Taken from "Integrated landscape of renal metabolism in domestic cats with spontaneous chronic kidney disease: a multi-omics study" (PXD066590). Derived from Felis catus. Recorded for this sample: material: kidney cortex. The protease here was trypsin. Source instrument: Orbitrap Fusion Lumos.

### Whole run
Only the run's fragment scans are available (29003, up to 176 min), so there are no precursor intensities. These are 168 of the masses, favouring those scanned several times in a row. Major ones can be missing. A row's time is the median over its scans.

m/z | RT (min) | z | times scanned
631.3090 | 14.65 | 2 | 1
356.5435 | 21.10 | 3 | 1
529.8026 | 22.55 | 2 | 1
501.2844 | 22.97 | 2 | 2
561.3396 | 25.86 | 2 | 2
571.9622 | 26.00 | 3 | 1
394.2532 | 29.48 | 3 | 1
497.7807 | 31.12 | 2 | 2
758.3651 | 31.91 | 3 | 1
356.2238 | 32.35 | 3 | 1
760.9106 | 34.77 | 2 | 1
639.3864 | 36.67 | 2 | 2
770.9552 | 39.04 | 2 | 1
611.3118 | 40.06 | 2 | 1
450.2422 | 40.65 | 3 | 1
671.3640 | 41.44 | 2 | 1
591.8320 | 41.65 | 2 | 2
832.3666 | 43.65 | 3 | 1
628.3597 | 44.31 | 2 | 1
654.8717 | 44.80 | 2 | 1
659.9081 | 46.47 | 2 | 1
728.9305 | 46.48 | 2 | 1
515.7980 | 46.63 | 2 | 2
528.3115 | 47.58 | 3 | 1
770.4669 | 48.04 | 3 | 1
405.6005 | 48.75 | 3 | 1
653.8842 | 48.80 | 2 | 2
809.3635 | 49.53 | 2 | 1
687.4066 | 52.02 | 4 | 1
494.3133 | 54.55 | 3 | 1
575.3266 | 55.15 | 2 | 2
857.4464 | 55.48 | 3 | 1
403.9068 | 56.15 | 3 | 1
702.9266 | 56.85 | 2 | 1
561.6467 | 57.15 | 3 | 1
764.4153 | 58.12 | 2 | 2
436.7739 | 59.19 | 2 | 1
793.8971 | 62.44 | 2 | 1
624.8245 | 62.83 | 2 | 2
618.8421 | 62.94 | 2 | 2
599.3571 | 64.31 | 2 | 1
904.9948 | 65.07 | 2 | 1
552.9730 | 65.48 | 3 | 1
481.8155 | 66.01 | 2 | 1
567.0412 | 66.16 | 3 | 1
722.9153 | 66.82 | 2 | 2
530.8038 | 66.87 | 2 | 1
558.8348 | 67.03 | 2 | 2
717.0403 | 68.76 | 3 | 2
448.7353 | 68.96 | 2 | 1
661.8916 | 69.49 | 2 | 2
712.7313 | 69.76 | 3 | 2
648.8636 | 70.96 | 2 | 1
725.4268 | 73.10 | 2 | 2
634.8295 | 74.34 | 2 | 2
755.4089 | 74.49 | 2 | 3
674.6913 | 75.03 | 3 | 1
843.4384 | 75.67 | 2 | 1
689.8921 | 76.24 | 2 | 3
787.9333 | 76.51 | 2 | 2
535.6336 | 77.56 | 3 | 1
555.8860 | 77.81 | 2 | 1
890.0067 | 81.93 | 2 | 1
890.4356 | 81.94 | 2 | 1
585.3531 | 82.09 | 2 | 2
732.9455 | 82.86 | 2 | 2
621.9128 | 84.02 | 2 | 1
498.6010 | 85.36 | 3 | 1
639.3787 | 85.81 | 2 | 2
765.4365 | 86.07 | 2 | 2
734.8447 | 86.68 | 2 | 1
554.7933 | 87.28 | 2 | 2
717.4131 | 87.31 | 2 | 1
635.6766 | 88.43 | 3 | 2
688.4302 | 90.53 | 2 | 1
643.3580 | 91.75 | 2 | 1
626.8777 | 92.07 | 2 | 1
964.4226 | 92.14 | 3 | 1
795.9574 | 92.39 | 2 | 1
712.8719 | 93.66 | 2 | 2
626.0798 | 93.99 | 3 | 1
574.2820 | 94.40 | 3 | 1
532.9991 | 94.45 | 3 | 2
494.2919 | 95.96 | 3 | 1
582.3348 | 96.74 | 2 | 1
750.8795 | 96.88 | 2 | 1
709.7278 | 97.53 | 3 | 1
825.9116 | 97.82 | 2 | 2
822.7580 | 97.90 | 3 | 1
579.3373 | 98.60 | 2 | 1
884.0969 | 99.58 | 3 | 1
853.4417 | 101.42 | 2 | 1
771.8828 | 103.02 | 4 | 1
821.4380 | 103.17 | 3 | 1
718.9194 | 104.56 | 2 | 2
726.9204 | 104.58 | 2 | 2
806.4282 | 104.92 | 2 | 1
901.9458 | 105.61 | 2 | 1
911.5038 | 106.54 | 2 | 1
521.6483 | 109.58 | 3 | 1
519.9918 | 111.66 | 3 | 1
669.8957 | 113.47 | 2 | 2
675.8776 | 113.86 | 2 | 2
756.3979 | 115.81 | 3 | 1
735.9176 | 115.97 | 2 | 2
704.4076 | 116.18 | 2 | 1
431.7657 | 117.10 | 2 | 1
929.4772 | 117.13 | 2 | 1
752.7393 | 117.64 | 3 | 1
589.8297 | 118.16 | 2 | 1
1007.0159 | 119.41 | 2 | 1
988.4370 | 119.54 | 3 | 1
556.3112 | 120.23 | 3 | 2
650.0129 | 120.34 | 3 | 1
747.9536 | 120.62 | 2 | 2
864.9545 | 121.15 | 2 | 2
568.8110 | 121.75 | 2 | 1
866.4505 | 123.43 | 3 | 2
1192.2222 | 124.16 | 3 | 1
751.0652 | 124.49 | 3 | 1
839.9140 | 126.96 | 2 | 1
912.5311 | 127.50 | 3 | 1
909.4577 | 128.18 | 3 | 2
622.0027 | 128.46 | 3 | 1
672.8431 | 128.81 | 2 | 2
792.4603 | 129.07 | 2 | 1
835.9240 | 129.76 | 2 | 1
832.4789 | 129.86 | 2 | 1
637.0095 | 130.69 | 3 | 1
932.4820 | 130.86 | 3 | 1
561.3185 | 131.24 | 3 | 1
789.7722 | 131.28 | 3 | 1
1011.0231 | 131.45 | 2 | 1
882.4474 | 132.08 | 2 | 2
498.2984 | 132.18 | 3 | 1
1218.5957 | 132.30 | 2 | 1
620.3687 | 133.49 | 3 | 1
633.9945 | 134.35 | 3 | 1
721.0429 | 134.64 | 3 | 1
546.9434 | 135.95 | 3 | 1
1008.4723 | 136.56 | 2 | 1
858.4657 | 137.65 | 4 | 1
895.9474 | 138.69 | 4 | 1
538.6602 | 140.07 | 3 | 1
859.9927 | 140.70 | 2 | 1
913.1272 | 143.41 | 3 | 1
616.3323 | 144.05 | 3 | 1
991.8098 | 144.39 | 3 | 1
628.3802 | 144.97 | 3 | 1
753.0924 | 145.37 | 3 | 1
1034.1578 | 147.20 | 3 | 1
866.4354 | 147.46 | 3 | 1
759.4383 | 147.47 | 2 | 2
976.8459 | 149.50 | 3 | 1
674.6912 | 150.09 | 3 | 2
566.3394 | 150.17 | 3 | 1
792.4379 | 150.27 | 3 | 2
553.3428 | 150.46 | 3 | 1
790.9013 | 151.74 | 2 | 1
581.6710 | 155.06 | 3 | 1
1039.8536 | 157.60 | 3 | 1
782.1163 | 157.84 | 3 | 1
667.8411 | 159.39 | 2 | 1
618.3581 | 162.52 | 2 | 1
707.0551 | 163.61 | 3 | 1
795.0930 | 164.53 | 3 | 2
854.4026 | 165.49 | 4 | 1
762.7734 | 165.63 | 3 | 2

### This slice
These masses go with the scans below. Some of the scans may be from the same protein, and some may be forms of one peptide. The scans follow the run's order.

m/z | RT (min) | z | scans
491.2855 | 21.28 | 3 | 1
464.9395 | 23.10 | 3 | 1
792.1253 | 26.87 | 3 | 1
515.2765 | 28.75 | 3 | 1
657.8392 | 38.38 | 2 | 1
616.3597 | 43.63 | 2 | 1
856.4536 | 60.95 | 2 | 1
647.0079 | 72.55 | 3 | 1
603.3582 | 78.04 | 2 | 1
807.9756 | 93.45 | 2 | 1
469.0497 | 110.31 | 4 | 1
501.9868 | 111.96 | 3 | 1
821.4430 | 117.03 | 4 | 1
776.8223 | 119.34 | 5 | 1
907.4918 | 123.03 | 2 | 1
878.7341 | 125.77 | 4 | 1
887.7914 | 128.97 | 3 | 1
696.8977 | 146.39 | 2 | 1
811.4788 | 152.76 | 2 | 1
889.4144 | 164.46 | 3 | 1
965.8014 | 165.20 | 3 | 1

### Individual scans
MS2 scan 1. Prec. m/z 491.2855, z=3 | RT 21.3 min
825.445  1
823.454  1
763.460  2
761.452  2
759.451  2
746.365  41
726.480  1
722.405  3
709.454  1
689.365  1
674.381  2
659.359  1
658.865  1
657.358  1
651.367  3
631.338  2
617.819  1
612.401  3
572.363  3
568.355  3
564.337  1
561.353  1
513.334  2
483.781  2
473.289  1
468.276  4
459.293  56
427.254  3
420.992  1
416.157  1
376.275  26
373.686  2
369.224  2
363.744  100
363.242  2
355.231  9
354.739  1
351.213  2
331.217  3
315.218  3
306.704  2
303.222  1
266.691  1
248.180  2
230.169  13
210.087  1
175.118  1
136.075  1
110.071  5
First choice: [+229.1629]-THYDPPRK[+229.1629]
Confidence: 99%
Protein: RRM domain-containing protein (HNRNPH1, A0ABI7ZRR1)
Marked peaks:
imm. H: 110.071
imm. Y: 136.075
tag ion: 230.169
y2++: 266.691
a1: 303.222
y3-NH3++: 306.704
y3++: 315.218
b1: 331.217
int(PPR): 351.213
y4-NH3++: 355.231
y4++: 363.744
b4++: 373.686
y1: 376.275
int(HYD): 416.157
b2: 468.276
y3-NH3: 612.401
b3: 631.338
y4-NH3: 709.454
y4: 726.480
b4: 746.365

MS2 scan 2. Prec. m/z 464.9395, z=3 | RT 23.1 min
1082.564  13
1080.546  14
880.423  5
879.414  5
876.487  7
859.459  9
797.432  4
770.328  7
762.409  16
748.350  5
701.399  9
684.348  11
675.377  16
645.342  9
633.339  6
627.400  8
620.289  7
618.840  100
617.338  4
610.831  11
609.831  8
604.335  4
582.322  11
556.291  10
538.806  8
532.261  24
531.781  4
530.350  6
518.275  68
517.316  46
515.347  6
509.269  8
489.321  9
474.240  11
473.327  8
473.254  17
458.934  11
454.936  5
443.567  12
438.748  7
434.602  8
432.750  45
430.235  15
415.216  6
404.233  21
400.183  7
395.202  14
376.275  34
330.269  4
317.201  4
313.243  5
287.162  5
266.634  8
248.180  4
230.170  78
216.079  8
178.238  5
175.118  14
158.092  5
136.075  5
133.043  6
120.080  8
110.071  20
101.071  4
First choice: [+229.1629]-SSLPSC[+57.0215]RK[+229.1629]
Confidence: 98%
Protein: medium-chain acyl-CoA ligase (ACSM1, A0ABI7Z394)
Marked peaks:
imm. C(cam): 133.043
tag ion: 230.170
b1: 317.201
y1: 376.275
b2: 404.233
y5-NH3++: 430.235
y5++: 438.748
precursor-H2O+++: 458.934
a3: 489.321
b7++: 509.269
y2-NH3: 515.347
b3: 517.316
y7++: 538.806
y3-NH3: 675.377
b5: 701.399
y4-NH3: 762.409
y5-NH3: 859.459
y5: 876.487

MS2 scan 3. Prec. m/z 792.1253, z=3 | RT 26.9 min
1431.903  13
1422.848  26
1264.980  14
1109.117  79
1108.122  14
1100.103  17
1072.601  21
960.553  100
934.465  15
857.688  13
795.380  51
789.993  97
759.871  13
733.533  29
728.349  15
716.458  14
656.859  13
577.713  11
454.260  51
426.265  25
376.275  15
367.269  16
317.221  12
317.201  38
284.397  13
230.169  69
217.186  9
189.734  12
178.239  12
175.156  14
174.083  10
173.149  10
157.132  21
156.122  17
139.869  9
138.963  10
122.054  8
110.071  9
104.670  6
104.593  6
First choice: [+229.1629]-SHPEDFPEK[+229.1629]DK[+229.1629]K[+229.1629] with an M+1 precursor
Confidence: 99%
Protein: a variant or close relative of NADH dehydrogenase [ubiquinone] 1 subunit C2 (A0ABI8AGC1)
Marked peaks:
imm. H: 110.071
tag ion: 230.169
b1: 317.201
y2++: 367.269
y1: 376.275
a2: 426.265
b2: 454.260
y6++: 716.458
y2: 733.533
y7++: 789.993
b5: 795.380
y10++: 960.553
y6: 1431.903

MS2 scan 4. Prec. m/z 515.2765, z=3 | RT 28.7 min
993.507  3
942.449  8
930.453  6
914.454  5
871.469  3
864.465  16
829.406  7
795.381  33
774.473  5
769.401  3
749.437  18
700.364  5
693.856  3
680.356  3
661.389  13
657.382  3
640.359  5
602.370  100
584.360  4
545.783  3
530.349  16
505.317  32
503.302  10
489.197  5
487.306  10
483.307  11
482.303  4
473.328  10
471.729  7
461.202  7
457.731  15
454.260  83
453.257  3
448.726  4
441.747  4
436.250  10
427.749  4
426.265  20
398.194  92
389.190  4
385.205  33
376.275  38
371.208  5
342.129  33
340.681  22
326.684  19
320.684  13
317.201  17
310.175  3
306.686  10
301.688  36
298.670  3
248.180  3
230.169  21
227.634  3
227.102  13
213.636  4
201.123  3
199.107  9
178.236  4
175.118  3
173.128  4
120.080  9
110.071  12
First choice: [+229.1629]-SHPEDFPEK[+229.1629]
Confidence: 99%
Protein: NADH dehydrogenase [ubiquinone] 1 subunit C2 (A0ABI8AGC1)
Marked peaks:
imm. H: 110.071
imm. F: 120.080
int(PE-CO): 199.107
int(PE): 227.102
b2++: 227.634
tag ion: 230.169
y3++: 301.688
b1: 317.201
b4++: 340.681
int(PED): 342.129
y1: 376.275
b5-H2O++: 389.190
b5++: 398.194
a2: 426.265
b2-H2O: 436.250
b2: 454.260
b6++: 471.729
y2-H2O: 487.306
int(PEDF): 489.197
y2: 505.317
y7++: 545.783
y3-H2O: 584.360
y3: 602.370
b4: 680.356
y4: 749.437
b5: 795.381
y5: 864.465
a6: 914.454
b6: 942.449
y6: 993.507
Likely co-fragmented peptide: [+229.1629]-ATTHEIMGPK[+229.1629], 3+, precursor 514.96. Ions: y2 473.328, b3 503.302, y3 530.349, b4 640.359, y4 661.389, b5 769.401, y5 774.473

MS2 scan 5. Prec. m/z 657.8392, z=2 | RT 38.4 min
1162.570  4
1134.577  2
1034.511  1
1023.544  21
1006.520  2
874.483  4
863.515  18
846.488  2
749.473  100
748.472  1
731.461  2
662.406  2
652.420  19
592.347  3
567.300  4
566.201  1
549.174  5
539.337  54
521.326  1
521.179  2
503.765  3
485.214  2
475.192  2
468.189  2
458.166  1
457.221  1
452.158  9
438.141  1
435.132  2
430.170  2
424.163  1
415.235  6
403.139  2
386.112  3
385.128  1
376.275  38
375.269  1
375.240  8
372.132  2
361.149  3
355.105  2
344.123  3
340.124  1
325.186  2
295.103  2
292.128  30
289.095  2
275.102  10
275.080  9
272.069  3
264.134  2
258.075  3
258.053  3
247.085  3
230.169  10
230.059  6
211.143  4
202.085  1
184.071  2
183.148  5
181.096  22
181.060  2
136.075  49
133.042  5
First choice: YQC[+57.0215]NPLYK[+229.1629]
Confidence: 99%
Protein: Haptoglobin (E3UTY9)
Marked peaks:
imm. C(cam): 133.042
imm. Y: 136.075
int(PL-CO): 183.148
int(PL): 211.143
tag ion: 230.169
int(C[+57.0215]N-CO): 247.085
a2: 264.134
int(C[+57.0215]N): 275.080
b2-NH3: 275.102
int(QC[+57.0215]): 289.095
b2: 292.128
int(NPL): 325.186
int(C[+57.0215]NP): 372.132
y4++: 375.240
y1: 376.275
int(QC[+57.0215]N): 403.139
a3: 424.163
b3-NH3: 435.132
b3: 452.158
int(C[+57.0215]NPL): 485.214
y6-NH3++: 503.765
y2-H2O: 521.326
y2: 539.337
b4-NH3: 549.174
b4: 566.201
y3: 652.420
y4-H2O: 731.461
y4: 749.473
y5-NH3: 846.488
y5: 863.515
y6-NH3: 1006.520
y6: 1023.544
y7-NH3: 1134.577

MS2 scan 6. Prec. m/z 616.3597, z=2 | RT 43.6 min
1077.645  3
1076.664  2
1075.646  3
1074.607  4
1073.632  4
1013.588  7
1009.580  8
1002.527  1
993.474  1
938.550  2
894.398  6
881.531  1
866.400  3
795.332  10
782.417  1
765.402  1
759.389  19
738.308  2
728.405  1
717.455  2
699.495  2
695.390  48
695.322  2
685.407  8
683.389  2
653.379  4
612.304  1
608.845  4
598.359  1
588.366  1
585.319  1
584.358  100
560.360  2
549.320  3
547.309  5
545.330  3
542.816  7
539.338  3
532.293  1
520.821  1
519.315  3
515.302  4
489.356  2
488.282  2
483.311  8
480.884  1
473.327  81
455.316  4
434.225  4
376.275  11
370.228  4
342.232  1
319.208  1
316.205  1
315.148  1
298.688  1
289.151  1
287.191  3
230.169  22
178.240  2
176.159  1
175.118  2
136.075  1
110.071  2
First choice: [+229.1629]-GM[+15.9949]LPDPK[+229.1629]
Confidence: 99%
Protein: ADP/ATP translocase (SLC25A4, A0ABI7VVB8)
Marked peaks:
tag ion: 230.169
b1: 287.191
b2-CH4SO: 370.228
y1: 376.275
b2: 434.225
y2-H2O: 455.316
y2: 473.327
b3-CH4SO: 483.311
a3: 519.315
b3: 547.309
precursor-CH4SO++: 584.358
y4: 685.407
b5-CH4SO: 695.390
b5: 759.389
y6-CH4SO: 881.531

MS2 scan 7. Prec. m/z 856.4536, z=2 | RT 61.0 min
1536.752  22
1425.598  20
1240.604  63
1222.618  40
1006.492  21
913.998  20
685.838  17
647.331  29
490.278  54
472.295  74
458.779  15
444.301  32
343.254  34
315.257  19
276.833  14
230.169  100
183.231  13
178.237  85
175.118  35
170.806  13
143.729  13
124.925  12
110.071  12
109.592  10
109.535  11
First choice: [+229.1629]-LEPHSLSNDALMR
Confidence: 99%
Protein: Direct IAP-binding protein with low pI (DIABLO, A0ABI8AHJ3)
Marked peaks:
imm. H: 110.071
y1: 175.118
tag ion: 230.169
a1: 315.257
b1: 343.254
a2: 444.301
b2: 472.295
y4: 490.278
b10++: 647.331
y9: 1006.492
b9: 1222.618
y11: 1240.604

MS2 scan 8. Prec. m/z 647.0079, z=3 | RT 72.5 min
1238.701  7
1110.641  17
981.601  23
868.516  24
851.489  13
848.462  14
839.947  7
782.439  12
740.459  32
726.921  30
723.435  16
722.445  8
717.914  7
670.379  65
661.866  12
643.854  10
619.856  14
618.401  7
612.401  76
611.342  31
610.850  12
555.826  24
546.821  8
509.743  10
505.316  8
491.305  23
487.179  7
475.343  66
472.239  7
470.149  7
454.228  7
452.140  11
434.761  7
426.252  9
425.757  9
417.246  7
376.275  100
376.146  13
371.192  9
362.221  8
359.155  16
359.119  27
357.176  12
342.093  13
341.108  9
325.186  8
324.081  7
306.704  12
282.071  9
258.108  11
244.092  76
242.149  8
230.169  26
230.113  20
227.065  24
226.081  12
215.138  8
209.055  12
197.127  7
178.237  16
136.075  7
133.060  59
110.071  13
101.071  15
First choice: DQDQLTQELQQHVK[+229.1629]
Confidence: 99%
Protein: medium-chain acyl-CoA ligase (ACSM1, A0ABI7Z394)
Marked peaks:
imm. Q: 101.071
imm. H: 110.071
int(LT-H2O): 197.127
int(LT): 215.138
b2-H2O: 226.081
b2-NH3: 227.065
int(TQ): 230.113
tag ion: 230.169
int(QL): 242.149
b2: 244.092
int(QE): 258.108
y3++: 306.704
b3-H2O: 341.108
b3-NH3: 342.093
int(DQL): 357.176
b3: 359.119
int(TQE): 359.155
y4-NH3++: 362.221
int(QEL): 371.192
y1: 376.275
y5-NH3++: 426.252
y5++: 434.761
b4-NH3: 470.149
int(LTQE): 472.239
y2: 475.343
b4: 487.179
y6++: 491.305
y7-H2O++: 546.821
y7++: 555.826
y8-H2O++: 610.850
y8-NH3++: 611.342
y3: 612.401
y8++: 619.856
y9-NH3++: 661.866
y9++: 670.379
y10-H2O++: 717.914
y4-H2O: 722.445
y4-NH3: 723.435
y10++: 726.921
y4: 740.459
y11-NH3++: 782.439
y12-NH3++: 839.947
y12++: 848.462
y5-NH3: 851.489
y5: 868.516
y6: 981.601
y7: 1110.641
y8: 1238.701

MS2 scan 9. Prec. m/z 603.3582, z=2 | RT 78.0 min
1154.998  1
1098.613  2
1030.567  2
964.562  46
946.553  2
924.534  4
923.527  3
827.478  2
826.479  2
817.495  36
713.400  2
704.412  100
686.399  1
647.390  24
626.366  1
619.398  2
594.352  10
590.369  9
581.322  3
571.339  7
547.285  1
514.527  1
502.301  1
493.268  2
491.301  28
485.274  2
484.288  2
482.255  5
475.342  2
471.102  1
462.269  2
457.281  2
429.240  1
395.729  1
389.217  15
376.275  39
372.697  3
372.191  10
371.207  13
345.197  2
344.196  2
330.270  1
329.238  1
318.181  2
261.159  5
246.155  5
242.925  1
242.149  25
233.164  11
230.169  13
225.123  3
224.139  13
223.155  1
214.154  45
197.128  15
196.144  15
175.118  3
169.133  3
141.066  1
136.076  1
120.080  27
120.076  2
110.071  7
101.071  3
First choice: QIFLGGVDK[+229.1629]
Confidence: 99%
Protein: ADP/ATP translocase (SLC25A4, A0ABI7VVB8)
Marked peaks:
a1: 101.071
imm. F: 120.080
a2: 214.154
b2-H2O: 224.139
b2-NH3: 225.123
tag ion: 230.169
int(IF-CO): 233.164
b2: 242.149
int(IF): 261.159
int(FLG): 318.181
y5-NH3++: 344.196
b3-H2O: 371.207
b3-NH3: 372.191
y1: 376.275
b3: 389.217
b4-H2O: 484.288
b4-NH3: 485.274
y2: 491.301
b4: 502.301
y3: 590.369
precursor-H2O++: 594.352
y4: 647.390
y5-H2O: 686.399
y5: 704.412
y6: 817.495
y7-H2O: 946.553
y7: 964.562

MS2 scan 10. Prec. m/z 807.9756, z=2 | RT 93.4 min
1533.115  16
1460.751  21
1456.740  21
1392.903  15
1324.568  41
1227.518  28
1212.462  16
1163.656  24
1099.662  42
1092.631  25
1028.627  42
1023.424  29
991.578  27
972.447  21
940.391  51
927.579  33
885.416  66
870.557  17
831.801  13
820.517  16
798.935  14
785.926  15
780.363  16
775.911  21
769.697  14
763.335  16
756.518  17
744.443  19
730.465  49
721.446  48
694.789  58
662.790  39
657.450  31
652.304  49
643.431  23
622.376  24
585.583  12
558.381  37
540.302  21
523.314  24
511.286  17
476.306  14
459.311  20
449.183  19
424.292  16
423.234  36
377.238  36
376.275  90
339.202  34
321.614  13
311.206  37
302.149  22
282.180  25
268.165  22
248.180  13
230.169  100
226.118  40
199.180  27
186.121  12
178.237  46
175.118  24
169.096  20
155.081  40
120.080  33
First choice: LGPALATGNVVVM[+15.9949]K[+229.1629]
Confidence: 99%
Protein: Aldehyde dehydrogenase domain-containing protein (ALDH2, A0ABI8ADG5)
Marked peaks:
tag ion: 230.169
b3: 268.165
a4: 311.206
b4: 339.202
y1: 376.275
y2-CH4SO: 459.311
b6: 523.314
y3-CH4SO: 558.381
y3: 622.376
y4-CH4SO: 657.450
y4: 721.446
y5-CH4SO: 756.518
y5: 820.517
y6-CH4SO: 870.557
y7-CH4SO: 927.579
y7: 991.578
y8-CH4SO: 1028.627
b12: 1092.631
y9-CH4SO: 1099.662
y9: 1163.656

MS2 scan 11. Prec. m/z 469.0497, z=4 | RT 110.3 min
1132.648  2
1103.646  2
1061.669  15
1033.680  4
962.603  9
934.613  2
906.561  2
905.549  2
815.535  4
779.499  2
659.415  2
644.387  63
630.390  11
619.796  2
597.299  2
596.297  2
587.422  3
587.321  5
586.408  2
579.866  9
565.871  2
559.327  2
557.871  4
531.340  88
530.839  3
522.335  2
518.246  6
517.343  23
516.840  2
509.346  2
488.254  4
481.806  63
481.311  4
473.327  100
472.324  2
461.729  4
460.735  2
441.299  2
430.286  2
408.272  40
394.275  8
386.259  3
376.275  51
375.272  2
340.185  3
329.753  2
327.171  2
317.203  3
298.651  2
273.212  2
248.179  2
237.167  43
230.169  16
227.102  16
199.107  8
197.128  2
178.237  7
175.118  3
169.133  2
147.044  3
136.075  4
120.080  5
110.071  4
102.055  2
First choice: [+229.1629]-K[+229.1629]VEFVPELPK[+229.1629]
Confidence: 99%
Protein: medium-chain acyl-CoA ligase (ACSM1, A0ABI7Z394)
Marked peaks:
imm. E: 102.055
imm. F: 120.080
int(VP-CO): 169.133
int(VP): 197.128
int(PE-CO): 199.107
int(PE): 227.102
tag ion: 230.169
y2++: 237.167
int(PEL): 340.185
y1: 376.275
b3++: 408.272
y2: 473.327
b4++: 481.806
b5-H2O++: 522.335
b5++: 531.340
b6++: 579.866
y3: 586.408
b1: 587.422
b7++: 644.387
b3: 815.535
a4: 934.613
b4: 962.603
a5: 1033.680
b5: 1061.669

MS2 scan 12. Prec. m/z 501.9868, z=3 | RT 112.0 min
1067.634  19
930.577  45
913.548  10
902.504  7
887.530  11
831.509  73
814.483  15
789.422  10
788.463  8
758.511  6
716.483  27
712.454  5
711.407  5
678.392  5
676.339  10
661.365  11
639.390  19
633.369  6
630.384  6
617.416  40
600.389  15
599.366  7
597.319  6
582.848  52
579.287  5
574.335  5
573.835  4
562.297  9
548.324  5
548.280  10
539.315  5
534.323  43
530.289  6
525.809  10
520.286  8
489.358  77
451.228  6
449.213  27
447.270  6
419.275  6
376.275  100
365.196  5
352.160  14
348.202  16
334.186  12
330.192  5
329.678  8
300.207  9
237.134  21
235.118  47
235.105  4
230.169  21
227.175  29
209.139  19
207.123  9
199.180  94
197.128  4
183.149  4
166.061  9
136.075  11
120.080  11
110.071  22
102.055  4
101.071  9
First choice: LILPHVDVQLK[+229.1629]
Confidence: 99%
Protein: Isocitrate dehydrogenase [NADP] (IDH2, A0ABI7YM89)
Marked peaks:
imm. Q: 101.071
imm. H: 110.071
a2: 199.180
int(PH-CO): 207.123
int(HV-CO): 209.139
b2: 227.175
tag ion: 230.169
int(PH): 235.118
int(HV): 237.134
int(PHV): 334.186
int(LPH): 348.202
int(HVD): 352.160
y1: 376.275
int(LPHV): 447.270
int(PHVD): 449.213
int(HVDV): 451.228
y2: 489.358
y7-NH3++: 525.809
y7++: 534.323
int(PHVDV): 548.280
y8-NH3++: 574.335
y8++: 582.848
y3-NH3: 600.389
y3: 617.416
y9-H2O++: 630.384
y9++: 639.390
int(PHVDVQ): 676.339
y4: 716.483
b7: 788.463
y5-NH3: 814.483
y5: 831.509
b8: 887.530
y6-NH3: 913.548
y6: 930.577
y7: 1067.634

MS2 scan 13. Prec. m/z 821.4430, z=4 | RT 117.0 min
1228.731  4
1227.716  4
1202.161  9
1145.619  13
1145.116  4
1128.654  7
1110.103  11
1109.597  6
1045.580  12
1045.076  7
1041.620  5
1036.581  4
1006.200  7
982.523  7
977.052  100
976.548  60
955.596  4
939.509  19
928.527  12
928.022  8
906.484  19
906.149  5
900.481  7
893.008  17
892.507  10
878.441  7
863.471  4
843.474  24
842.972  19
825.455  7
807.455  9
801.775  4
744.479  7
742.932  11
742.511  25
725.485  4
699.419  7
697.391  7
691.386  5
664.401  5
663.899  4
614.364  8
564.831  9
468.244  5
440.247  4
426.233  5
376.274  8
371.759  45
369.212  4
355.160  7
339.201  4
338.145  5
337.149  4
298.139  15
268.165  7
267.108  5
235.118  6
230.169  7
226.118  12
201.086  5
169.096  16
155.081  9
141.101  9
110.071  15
First choice: IGPAEVENALAEHPAVAESAVVSSPDPIRK[+229.1629]
Confidence: 99%
Protein: medium-chain acyl-CoA ligase (ACSM1, A0ABI7Z394)
Marked peaks:
imm. H: 110.071
int(PA-CO): 141.101
int(GP): 155.081
int(PA): 169.096
int(AE): 201.086
int(GPA): 226.118
tag ion: 230.169
int(HP): 235.118
int(EH): 267.108
b3: 268.165
int(PAE): 298.139
int(AEH): 338.145
b4: 339.201
int(GPAE): 355.160
y4++: 371.759
y1: 376.274
a5: 440.247
b5: 468.244
y8++: 564.831
y9++: 614.364
y10++: 663.899
y10++ isotope: 664.401
y11++: 699.419
y4-NH3: 725.485
y4: 742.511
y12++: 742.932
y13++: 807.455
y14++: 842.972
y14++ isotope: 843.474
y15++: 892.507
y15++ isotope: 893.008
y24+++: 906.149
y16++: 928.022
y16++ isotope: 928.527
y17++: 976.548
y17++ isotope: 977.052
y7: 1041.620
y18++: 1045.076
y18++ isotope: 1045.580
y19++: 1109.597
y19++ isotope: 1110.103
y8: 1128.654
y20++: 1145.116
y9: 1227.716

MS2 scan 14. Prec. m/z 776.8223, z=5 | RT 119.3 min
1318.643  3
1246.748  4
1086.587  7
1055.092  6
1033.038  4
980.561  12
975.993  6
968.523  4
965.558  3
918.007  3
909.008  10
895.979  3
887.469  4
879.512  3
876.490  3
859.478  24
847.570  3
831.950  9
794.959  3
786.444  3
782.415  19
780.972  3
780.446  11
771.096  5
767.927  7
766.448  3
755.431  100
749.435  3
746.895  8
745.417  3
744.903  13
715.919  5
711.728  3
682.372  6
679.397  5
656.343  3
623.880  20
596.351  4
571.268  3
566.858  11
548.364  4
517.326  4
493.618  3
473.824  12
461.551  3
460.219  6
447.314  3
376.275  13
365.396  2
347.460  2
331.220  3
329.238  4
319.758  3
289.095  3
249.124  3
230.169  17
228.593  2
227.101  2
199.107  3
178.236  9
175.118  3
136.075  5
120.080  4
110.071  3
First choice: [+229.1629]-K[+229.1629]TFPTVNPSTGEVIC[+57.0215]QVAEGDK[+229.1629]EDVDK[+229.1629]
Confidence: 98%
Protein: Aldehyde dehydrogenase domain-containing protein (ALDH2, A0ABI8ADG5)
Marked peaks:
imm. F: 120.080
tag ion: 230.169
y1: 376.275
b5++: 517.326
b6++: 566.858
int(PSTGEV): 571.268
y6++: 596.351
b7++: 623.880
y8++: 682.372
b9++: 715.919
y9++: 746.895
b10++: 766.448
y10++: 782.415
b11-NH3++: 786.444
b11++: 794.959
y11++: 831.950
b12++: 859.478
y12-NH3++: 887.469
y12++: 895.979
b13++: 909.008
b14++: 965.558
y13++: 975.993
b7: 1246.748

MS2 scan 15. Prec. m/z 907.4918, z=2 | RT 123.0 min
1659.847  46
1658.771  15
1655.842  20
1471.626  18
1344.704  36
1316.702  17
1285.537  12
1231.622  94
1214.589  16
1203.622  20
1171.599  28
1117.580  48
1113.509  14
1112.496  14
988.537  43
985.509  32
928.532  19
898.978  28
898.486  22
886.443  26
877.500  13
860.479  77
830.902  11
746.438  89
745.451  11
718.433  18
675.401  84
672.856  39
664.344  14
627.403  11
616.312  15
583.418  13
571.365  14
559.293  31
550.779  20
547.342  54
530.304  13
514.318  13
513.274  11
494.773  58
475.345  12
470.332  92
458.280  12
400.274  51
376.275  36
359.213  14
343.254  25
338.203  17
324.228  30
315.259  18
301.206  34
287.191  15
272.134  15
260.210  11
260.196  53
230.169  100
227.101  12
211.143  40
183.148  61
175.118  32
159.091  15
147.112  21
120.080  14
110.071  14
First choice: [+229.1629]-GLNENEVWIGAINR
Confidence: 99%
Protein: C-type lectin domain-containing protein (PRG3, A0ABI7Y8M1)
Marked peaks:
imm. W: 159.091
y1: 175.118
tag ion: 230.169
y2-NH3: 272.134
b1: 287.191
b2: 400.274
y5-NH3: 513.274
b3: 514.318
y5: 530.304
b6: 886.443
precursor-H2O++: 898.486
precursor-NH3++: 898.978
y8: 928.532
b7: 985.509
b8: 1171.599

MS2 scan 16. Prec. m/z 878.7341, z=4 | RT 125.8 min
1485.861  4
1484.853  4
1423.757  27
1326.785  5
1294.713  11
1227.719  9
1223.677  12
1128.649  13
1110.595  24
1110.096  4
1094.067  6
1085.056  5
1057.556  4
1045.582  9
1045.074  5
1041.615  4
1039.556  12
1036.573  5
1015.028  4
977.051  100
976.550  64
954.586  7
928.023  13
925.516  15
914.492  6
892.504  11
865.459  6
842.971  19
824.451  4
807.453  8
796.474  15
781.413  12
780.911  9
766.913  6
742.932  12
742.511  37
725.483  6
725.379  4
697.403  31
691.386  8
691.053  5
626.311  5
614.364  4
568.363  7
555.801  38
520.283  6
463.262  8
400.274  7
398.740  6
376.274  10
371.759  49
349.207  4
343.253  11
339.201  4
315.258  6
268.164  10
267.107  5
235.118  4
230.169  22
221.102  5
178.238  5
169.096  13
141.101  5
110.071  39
Against scan 13, the neutral mass is about 229.16 Da heavier. The peaks in common include scan 13's y9++, y12++, y13++, y14++, y15++, y16++, y17++ and y18++. Moved by the same mass: that scan's b4 to 568.363, b5 to 697.403.
First choice: [+229.1629]-IGPAEVENALAEHPAVAESAVVSSPDPIRK[+229.1629]
Confidence: 99%
Protein: medium-chain acyl-CoA ligase (ACSM1, A0ABI7Z394)
Marked peaks:
imm. H: 110.071
int(PA-CO): 141.101
int(PA): 169.096
tag ion: 230.169
int(HP): 235.118
int(EH): 267.107
int(PAV): 268.164
a1: 315.258
int(PAVA): 339.201
b1: 343.253
y4++: 371.759
y1: 376.274
b2: 400.274
b4: 568.363
y9++: 614.364
b5: 697.403
y4-NH3: 725.483
y4: 742.511
y12++: 742.932
b13++: 780.911
b13++ isotope: 781.413
b6: 796.474
y13++: 807.453
y14++: 842.971
y15++: 892.504
b16++: 914.492
b7: 925.516
y16++: 928.023
y6: 954.586
y17++: 976.550
y17++ isotope: 977.051
y18-NH3++: 1036.573
b8: 1039.556
y7: 1041.615
y18++: 1045.074
y18++ isotope: 1045.582
b20-NH3++: 1085.056
b9: 1110.595
y8: 1128.649
b10: 1223.677
y9: 1227.719
b11: 1294.713
y10: 1326.785
b12: 1423.757
y12: 1484.853
y12 isotope: 1485.861

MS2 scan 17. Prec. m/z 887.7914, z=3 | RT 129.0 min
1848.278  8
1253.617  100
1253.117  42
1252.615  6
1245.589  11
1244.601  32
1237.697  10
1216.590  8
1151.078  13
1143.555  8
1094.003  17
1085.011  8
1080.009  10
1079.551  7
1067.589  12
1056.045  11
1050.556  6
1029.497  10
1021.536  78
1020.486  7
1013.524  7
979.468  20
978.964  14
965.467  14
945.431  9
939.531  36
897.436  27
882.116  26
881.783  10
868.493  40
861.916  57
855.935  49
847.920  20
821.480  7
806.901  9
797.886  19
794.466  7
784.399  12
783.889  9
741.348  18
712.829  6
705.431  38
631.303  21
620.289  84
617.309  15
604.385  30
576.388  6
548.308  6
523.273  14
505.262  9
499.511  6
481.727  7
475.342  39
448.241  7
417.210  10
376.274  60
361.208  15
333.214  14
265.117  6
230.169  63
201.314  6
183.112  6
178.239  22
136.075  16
First choice: [+229.1629]-MSGN[+0.9840]GRELGEYGLQAYTEVK[+229.1629]
Confidence: 99%
Protein: Aldehyde dehydrogenase domain-containing protein (ALDH2, A0ABI8ADG5)
Marked peaks:
imm. Y: 136.075
tag ion: 230.169
int(YT): 265.117
a1: 333.214
b1: 361.208
y1: 376.274
b6++: 417.210
b2: 448.241
y2: 475.342
b7++: 481.727
b3: 505.262
y3: 604.385
b4: 620.289
b10++: 631.303
y4: 705.431
b11++: 712.829
b12++: 741.348
b13++: 797.886
b14++: 861.916
y5: 868.493
precursor-H2O+++: 881.783
precursor-NH3+++: 882.116
b15++: 897.436
y6: 939.531
b7-NH3: 945.431
b16++: 978.964
b16++ isotope: 979.468
b17-H2O++: 1020.486
y16++: 1021.536
b17++: 1029.497
y7-NH3: 1050.556
y7: 1067.589
b18-H2O++: 1085.011
b18++: 1094.003
b19++: 1143.555
y19++: 1151.078
y9: 1237.697

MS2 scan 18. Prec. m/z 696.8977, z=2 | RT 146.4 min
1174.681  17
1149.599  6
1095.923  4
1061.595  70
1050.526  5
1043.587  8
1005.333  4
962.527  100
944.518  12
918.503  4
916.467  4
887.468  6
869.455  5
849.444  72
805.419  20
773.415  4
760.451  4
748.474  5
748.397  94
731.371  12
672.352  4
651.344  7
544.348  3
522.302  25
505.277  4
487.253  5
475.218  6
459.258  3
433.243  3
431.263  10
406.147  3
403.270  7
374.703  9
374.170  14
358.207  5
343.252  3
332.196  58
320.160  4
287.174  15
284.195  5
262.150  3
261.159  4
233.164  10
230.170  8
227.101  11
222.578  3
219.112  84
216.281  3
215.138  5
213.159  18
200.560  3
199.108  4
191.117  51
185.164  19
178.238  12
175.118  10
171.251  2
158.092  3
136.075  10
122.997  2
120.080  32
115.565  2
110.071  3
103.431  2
First choice: AFIVLTPEFLSR
Confidence: 99%
Protein: medium-chain acyl-CoA ligase (ACSM1, A0ABI7Z394)
Marked peaks:
imm. F: 120.080
y1-NH3: 158.092
y1: 175.118
int(IV-CO): 185.164
a2: 191.117
int(TP): 199.108
int(IV): 213.159
int(LT): 215.138
b2: 219.112
int(PE): 227.101
int(FI-CO): 233.164
int(FI): 261.159
y2: 262.150
b3: 332.196
y3-NH3: 358.207
int(PEF): 374.170
y6++: 374.703
a4: 403.270
b4: 431.263
int(TPEF): 475.218
int(PEFL): 487.253
y4-NH3: 505.277
y4: 522.302
b5: 544.348
y5: 651.344
y6-NH3: 731.371
y6: 748.397
y7: 849.444
y8-H2O: 944.518
y8: 962.527
y9-H2O: 1043.587
y9: 1061.595
y10: 1174.681

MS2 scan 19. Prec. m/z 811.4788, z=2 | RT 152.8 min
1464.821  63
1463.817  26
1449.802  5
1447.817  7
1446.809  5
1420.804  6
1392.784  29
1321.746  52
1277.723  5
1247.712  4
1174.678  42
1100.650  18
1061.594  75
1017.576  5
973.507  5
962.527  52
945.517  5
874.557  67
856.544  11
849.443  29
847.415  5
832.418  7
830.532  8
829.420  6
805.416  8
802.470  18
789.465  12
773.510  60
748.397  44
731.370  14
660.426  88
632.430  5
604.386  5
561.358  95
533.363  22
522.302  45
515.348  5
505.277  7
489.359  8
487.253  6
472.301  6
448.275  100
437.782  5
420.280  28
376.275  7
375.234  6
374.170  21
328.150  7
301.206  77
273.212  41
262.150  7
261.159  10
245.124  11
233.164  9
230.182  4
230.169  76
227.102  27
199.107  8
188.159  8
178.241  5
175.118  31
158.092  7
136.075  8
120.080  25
Compared with scan 18, the neutral mass is about 229.16 Da heavier. The peaks in common include scan 18's y1, y2, y4, y6, y7, y8, y9 and y10. Moved by the same mass: that scan's b2 to 448.275, b3 to 561.358, b4 to 660.426, b5 to 773.510.
First choice: [+229.1629]-AFIVLTPEFLSR
Confidence: 99%
Protein: medium-chain acyl-CoA ligase (ACSM1, A0ABI7Z394)
Marked peaks:
imm. F: 120.080
y1-NH3: 158.092
y1: 175.118
int(TP): 199.107
int(PE): 227.102
tag ion: 230.169
int(FI-CO): 233.164
y2-NH3: 245.124
int(FI): 261.159
y2: 262.150
a1: 273.212
b1: 301.206
int(TPE): 328.150
int(PEF): 374.170
y3: 375.234
a2: 420.280
b2: 448.275
int(PEFL): 487.253
y4-NH3: 505.277
y4: 522.302
a3: 533.363
b3: 561.358
a4: 632.430
b4: 660.426
y6-NH3: 731.370
y6: 748.397
b5: 773.510
precursor-H2O++: 802.470
y7-NH3: 832.418
y7: 849.443
b6-H2O: 856.544
b6: 874.557
y8: 962.527
y9: 1061.594
b8: 1100.650
y10: 1174.678
b9: 1247.712
y11: 1321.746

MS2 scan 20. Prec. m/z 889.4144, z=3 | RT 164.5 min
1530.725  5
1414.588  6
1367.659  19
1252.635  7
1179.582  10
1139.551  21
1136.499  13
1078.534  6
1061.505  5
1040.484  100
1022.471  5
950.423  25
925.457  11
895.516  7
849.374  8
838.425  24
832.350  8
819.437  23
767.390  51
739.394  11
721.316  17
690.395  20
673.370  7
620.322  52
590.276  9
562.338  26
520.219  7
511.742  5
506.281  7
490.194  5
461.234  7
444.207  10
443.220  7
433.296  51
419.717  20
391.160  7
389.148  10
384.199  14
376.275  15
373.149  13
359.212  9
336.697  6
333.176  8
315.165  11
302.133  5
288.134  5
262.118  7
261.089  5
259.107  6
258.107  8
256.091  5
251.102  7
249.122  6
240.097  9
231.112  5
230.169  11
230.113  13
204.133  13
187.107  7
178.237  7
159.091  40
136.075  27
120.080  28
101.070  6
First choice: EFNFASDVLDYWTQMEQEGK[+229.1629]
Confidence: 90%
Protein: medium-chain acyl-CoA ligase (ACSM1, A0ABI7Z394)
Marked peaks:
imm. Q: 101.070
imm. F: 120.080
imm. Y: 136.075
imm. W: 159.091
tag ion: 230.169
a2: 249.122
b2-H2O: 259.107
int(SDV): 302.133
y4-H2O++: 336.697
b3-H2O: 373.149
y1: 376.275
int(QME): 389.148
b3: 391.160
y2: 433.296
int(TQME): 490.194
b4-H2O: 520.219
y3: 562.338
y4-NH3: 673.370
y4: 690.395
y5: 819.437
y7-NH3: 1061.505
y7: 1078.534
y8: 1179.582

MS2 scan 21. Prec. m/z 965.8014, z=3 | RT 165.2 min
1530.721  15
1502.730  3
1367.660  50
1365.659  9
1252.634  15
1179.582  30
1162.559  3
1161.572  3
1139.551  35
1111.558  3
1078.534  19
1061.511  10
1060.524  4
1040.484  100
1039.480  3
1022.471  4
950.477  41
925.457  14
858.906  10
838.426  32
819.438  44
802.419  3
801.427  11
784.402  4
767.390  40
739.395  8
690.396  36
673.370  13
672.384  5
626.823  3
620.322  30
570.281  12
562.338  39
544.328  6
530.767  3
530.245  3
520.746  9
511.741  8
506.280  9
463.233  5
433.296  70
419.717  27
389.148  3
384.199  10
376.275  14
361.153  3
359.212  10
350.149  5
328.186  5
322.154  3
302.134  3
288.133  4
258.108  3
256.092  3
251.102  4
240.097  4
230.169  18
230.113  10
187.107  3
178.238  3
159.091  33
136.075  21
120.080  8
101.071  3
Compared with scan 20, the neutral mass is about 229.16 Da heavier. Recurring here: scan 20's y1, y2, y3, y4, y5, y7 and y8. Shifted by that mass: that scan's b3 to 620.322.
First choice: [+229.1629]-EFNFASDVLDYWTQMEQEGK[+229.1629]
Confidence: 99%
Protein: medium-chain acyl-CoA ligase (ACSM1, A0ABI7Z394)
Marked peaks:
imm. Q: 101.071
imm. F: 120.080
imm. Y: 136.075
imm. W: 159.091
int(TQ): 230.113
tag ion: 230.169
int(EQ-H2O): 240.097
int(EQ): 258.108
int(WT): 288.133
int(SDV): 302.134
int(YW-CO): 322.154
int(DVL): 328.186
int(YW): 350.149
b1: 359.212
int(TQM): 361.153
y1: 376.275
int(QME): 389.148
y2: 433.296
b2: 506.280
y7-H2O++: 530.767
y3-H2O: 544.328
y3: 562.338
b3: 620.322
y4-H2O: 672.384
y4-NH3: 673.370
y4: 690.396
a4: 739.395
b4: 767.390
y5-H2O: 801.427
y5: 819.438
b5: 838.426
b6: 925.457
y6: 950.477
b7-H2O: 1022.471
b7: 1040.484
y7-H2O: 1060.524
y7-NH3: 1061.511
y7: 1078.534
a8: 1111.558
b8: 1139.551
y8-H2O: 1161.572
y8-NH3: 1162.559
y8: 1179.582
b9: 1252.634
y9: 1365.659
b10: 1367.660
a11: 1502.730
b11: 1530.721

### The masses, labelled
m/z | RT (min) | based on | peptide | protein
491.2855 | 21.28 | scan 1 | [+229.1629]-THYDPPRK[+229.1629] | HNRNPH1
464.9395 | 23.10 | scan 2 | [+229.1629]-SSLPSC[+57.0215]RK[+229.1629] | ACSM1
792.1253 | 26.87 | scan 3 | [+229.1629]-SHPEDFPEK[+229.1629]DK[+229.1629]K[+229.1629] with an M+1 precursor | a variant or close relative of NADH dehydrogenase [ubiquinone] 1 subunit C2 (A0ABI8AGC1)
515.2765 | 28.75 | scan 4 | [+229.1629]-SHPEDFPEK[+229.1629] | NADH dehydrogenase [ubiquinone] 1 subunit C2 (A0ABI8AGC1)
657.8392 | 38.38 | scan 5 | YQC[+57.0215]NPLYK[+229.1629] | Haptoglobin (E3UTY9)
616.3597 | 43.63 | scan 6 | [+229.1629]-GM[+15.9949]LPDPK[+229.1629] | SLC25A4
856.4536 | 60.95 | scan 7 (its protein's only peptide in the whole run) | [+229.1629]-LEPHSLSNDALMR | DIABLO (rests on one peptide)
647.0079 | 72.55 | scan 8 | DQDQLTQELQQHVK[+229.1629] | ACSM1
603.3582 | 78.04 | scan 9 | QIFLGGVDK[+229.1629] | SLC25A4
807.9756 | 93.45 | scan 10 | LGPALATGNVVVM[+15.9949]K[+229.1629] | ALDH2
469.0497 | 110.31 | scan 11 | [+229.1629]-K[+229.1629]VEFVPELPK[+229.1629] | ACSM1
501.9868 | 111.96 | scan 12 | LILPHVDVQLK[+229.1629] | IDH2
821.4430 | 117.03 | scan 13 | IGPAEVENALAEHPAVAESAVVSSPDPIRK[+229.1629] | ACSM1
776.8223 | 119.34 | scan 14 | [+229.1629]-K[+229.1629]TFPTVNPSTGEVIC[+57.0215]QVAEGDK[+229.1629]EDVDK[+229.1629] | ALDH2
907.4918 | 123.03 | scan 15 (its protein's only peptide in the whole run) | [+229.1629]-GLNENEVWIGAINR | PRG3 (rests on one peptide)
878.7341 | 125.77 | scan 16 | [+229.1629]-IGPAEVENALAEHPAVAESAVVSSPDPIRK[+229.1629] | ACSM1
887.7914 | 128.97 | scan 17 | [+229.1629]-MSGN[+0.9840]GRELGEYGLQAYTEVK[+229.1629] | ALDH2
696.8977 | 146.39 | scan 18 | AFIVLTPEFLSR | ACSM1
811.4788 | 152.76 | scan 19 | [+229.1629]-AFIVLTPEFLSR | ACSM1
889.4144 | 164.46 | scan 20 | EFNFASDVLDYWTQMEQEGK[+229.1629] | ACSM1
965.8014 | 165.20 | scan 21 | [+229.1629]-EFNFASDVLDYWTQMEQEGK[+229.1629] | ACSM1

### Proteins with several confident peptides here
- Scans 2, 8, 11, 13, 16, 18, 19, 20 and 21: 6 peptides of medium-chain acyl-CoA ligase (ACSM1, A0ABI7Z394). These scans cover residues 48-67, 246-253, 479-508, 513-538 and 549-558 of its 577 residues.
- Scans 3 and 4: 2 peptides of NADH dehydrogenase [ubiquinone] 1 subunit C2 (A0ABI8AGC1) or of its close relatives.
- Scans 6 and 9: 2 peptides of ADP/ATP translocase (SLC25A4, A0ABI7VVB8). These scans cover residues 97-105 and 200-206 of its 305 residues.
- Scans 10, 14 and 17: 3 peptides of Aldehyde dehydrogenase domain-containing protein (ALDH2, A0ABI8ADG5). These scans cover residues 52-78, 196-209 and 487-506 of its 596 residues.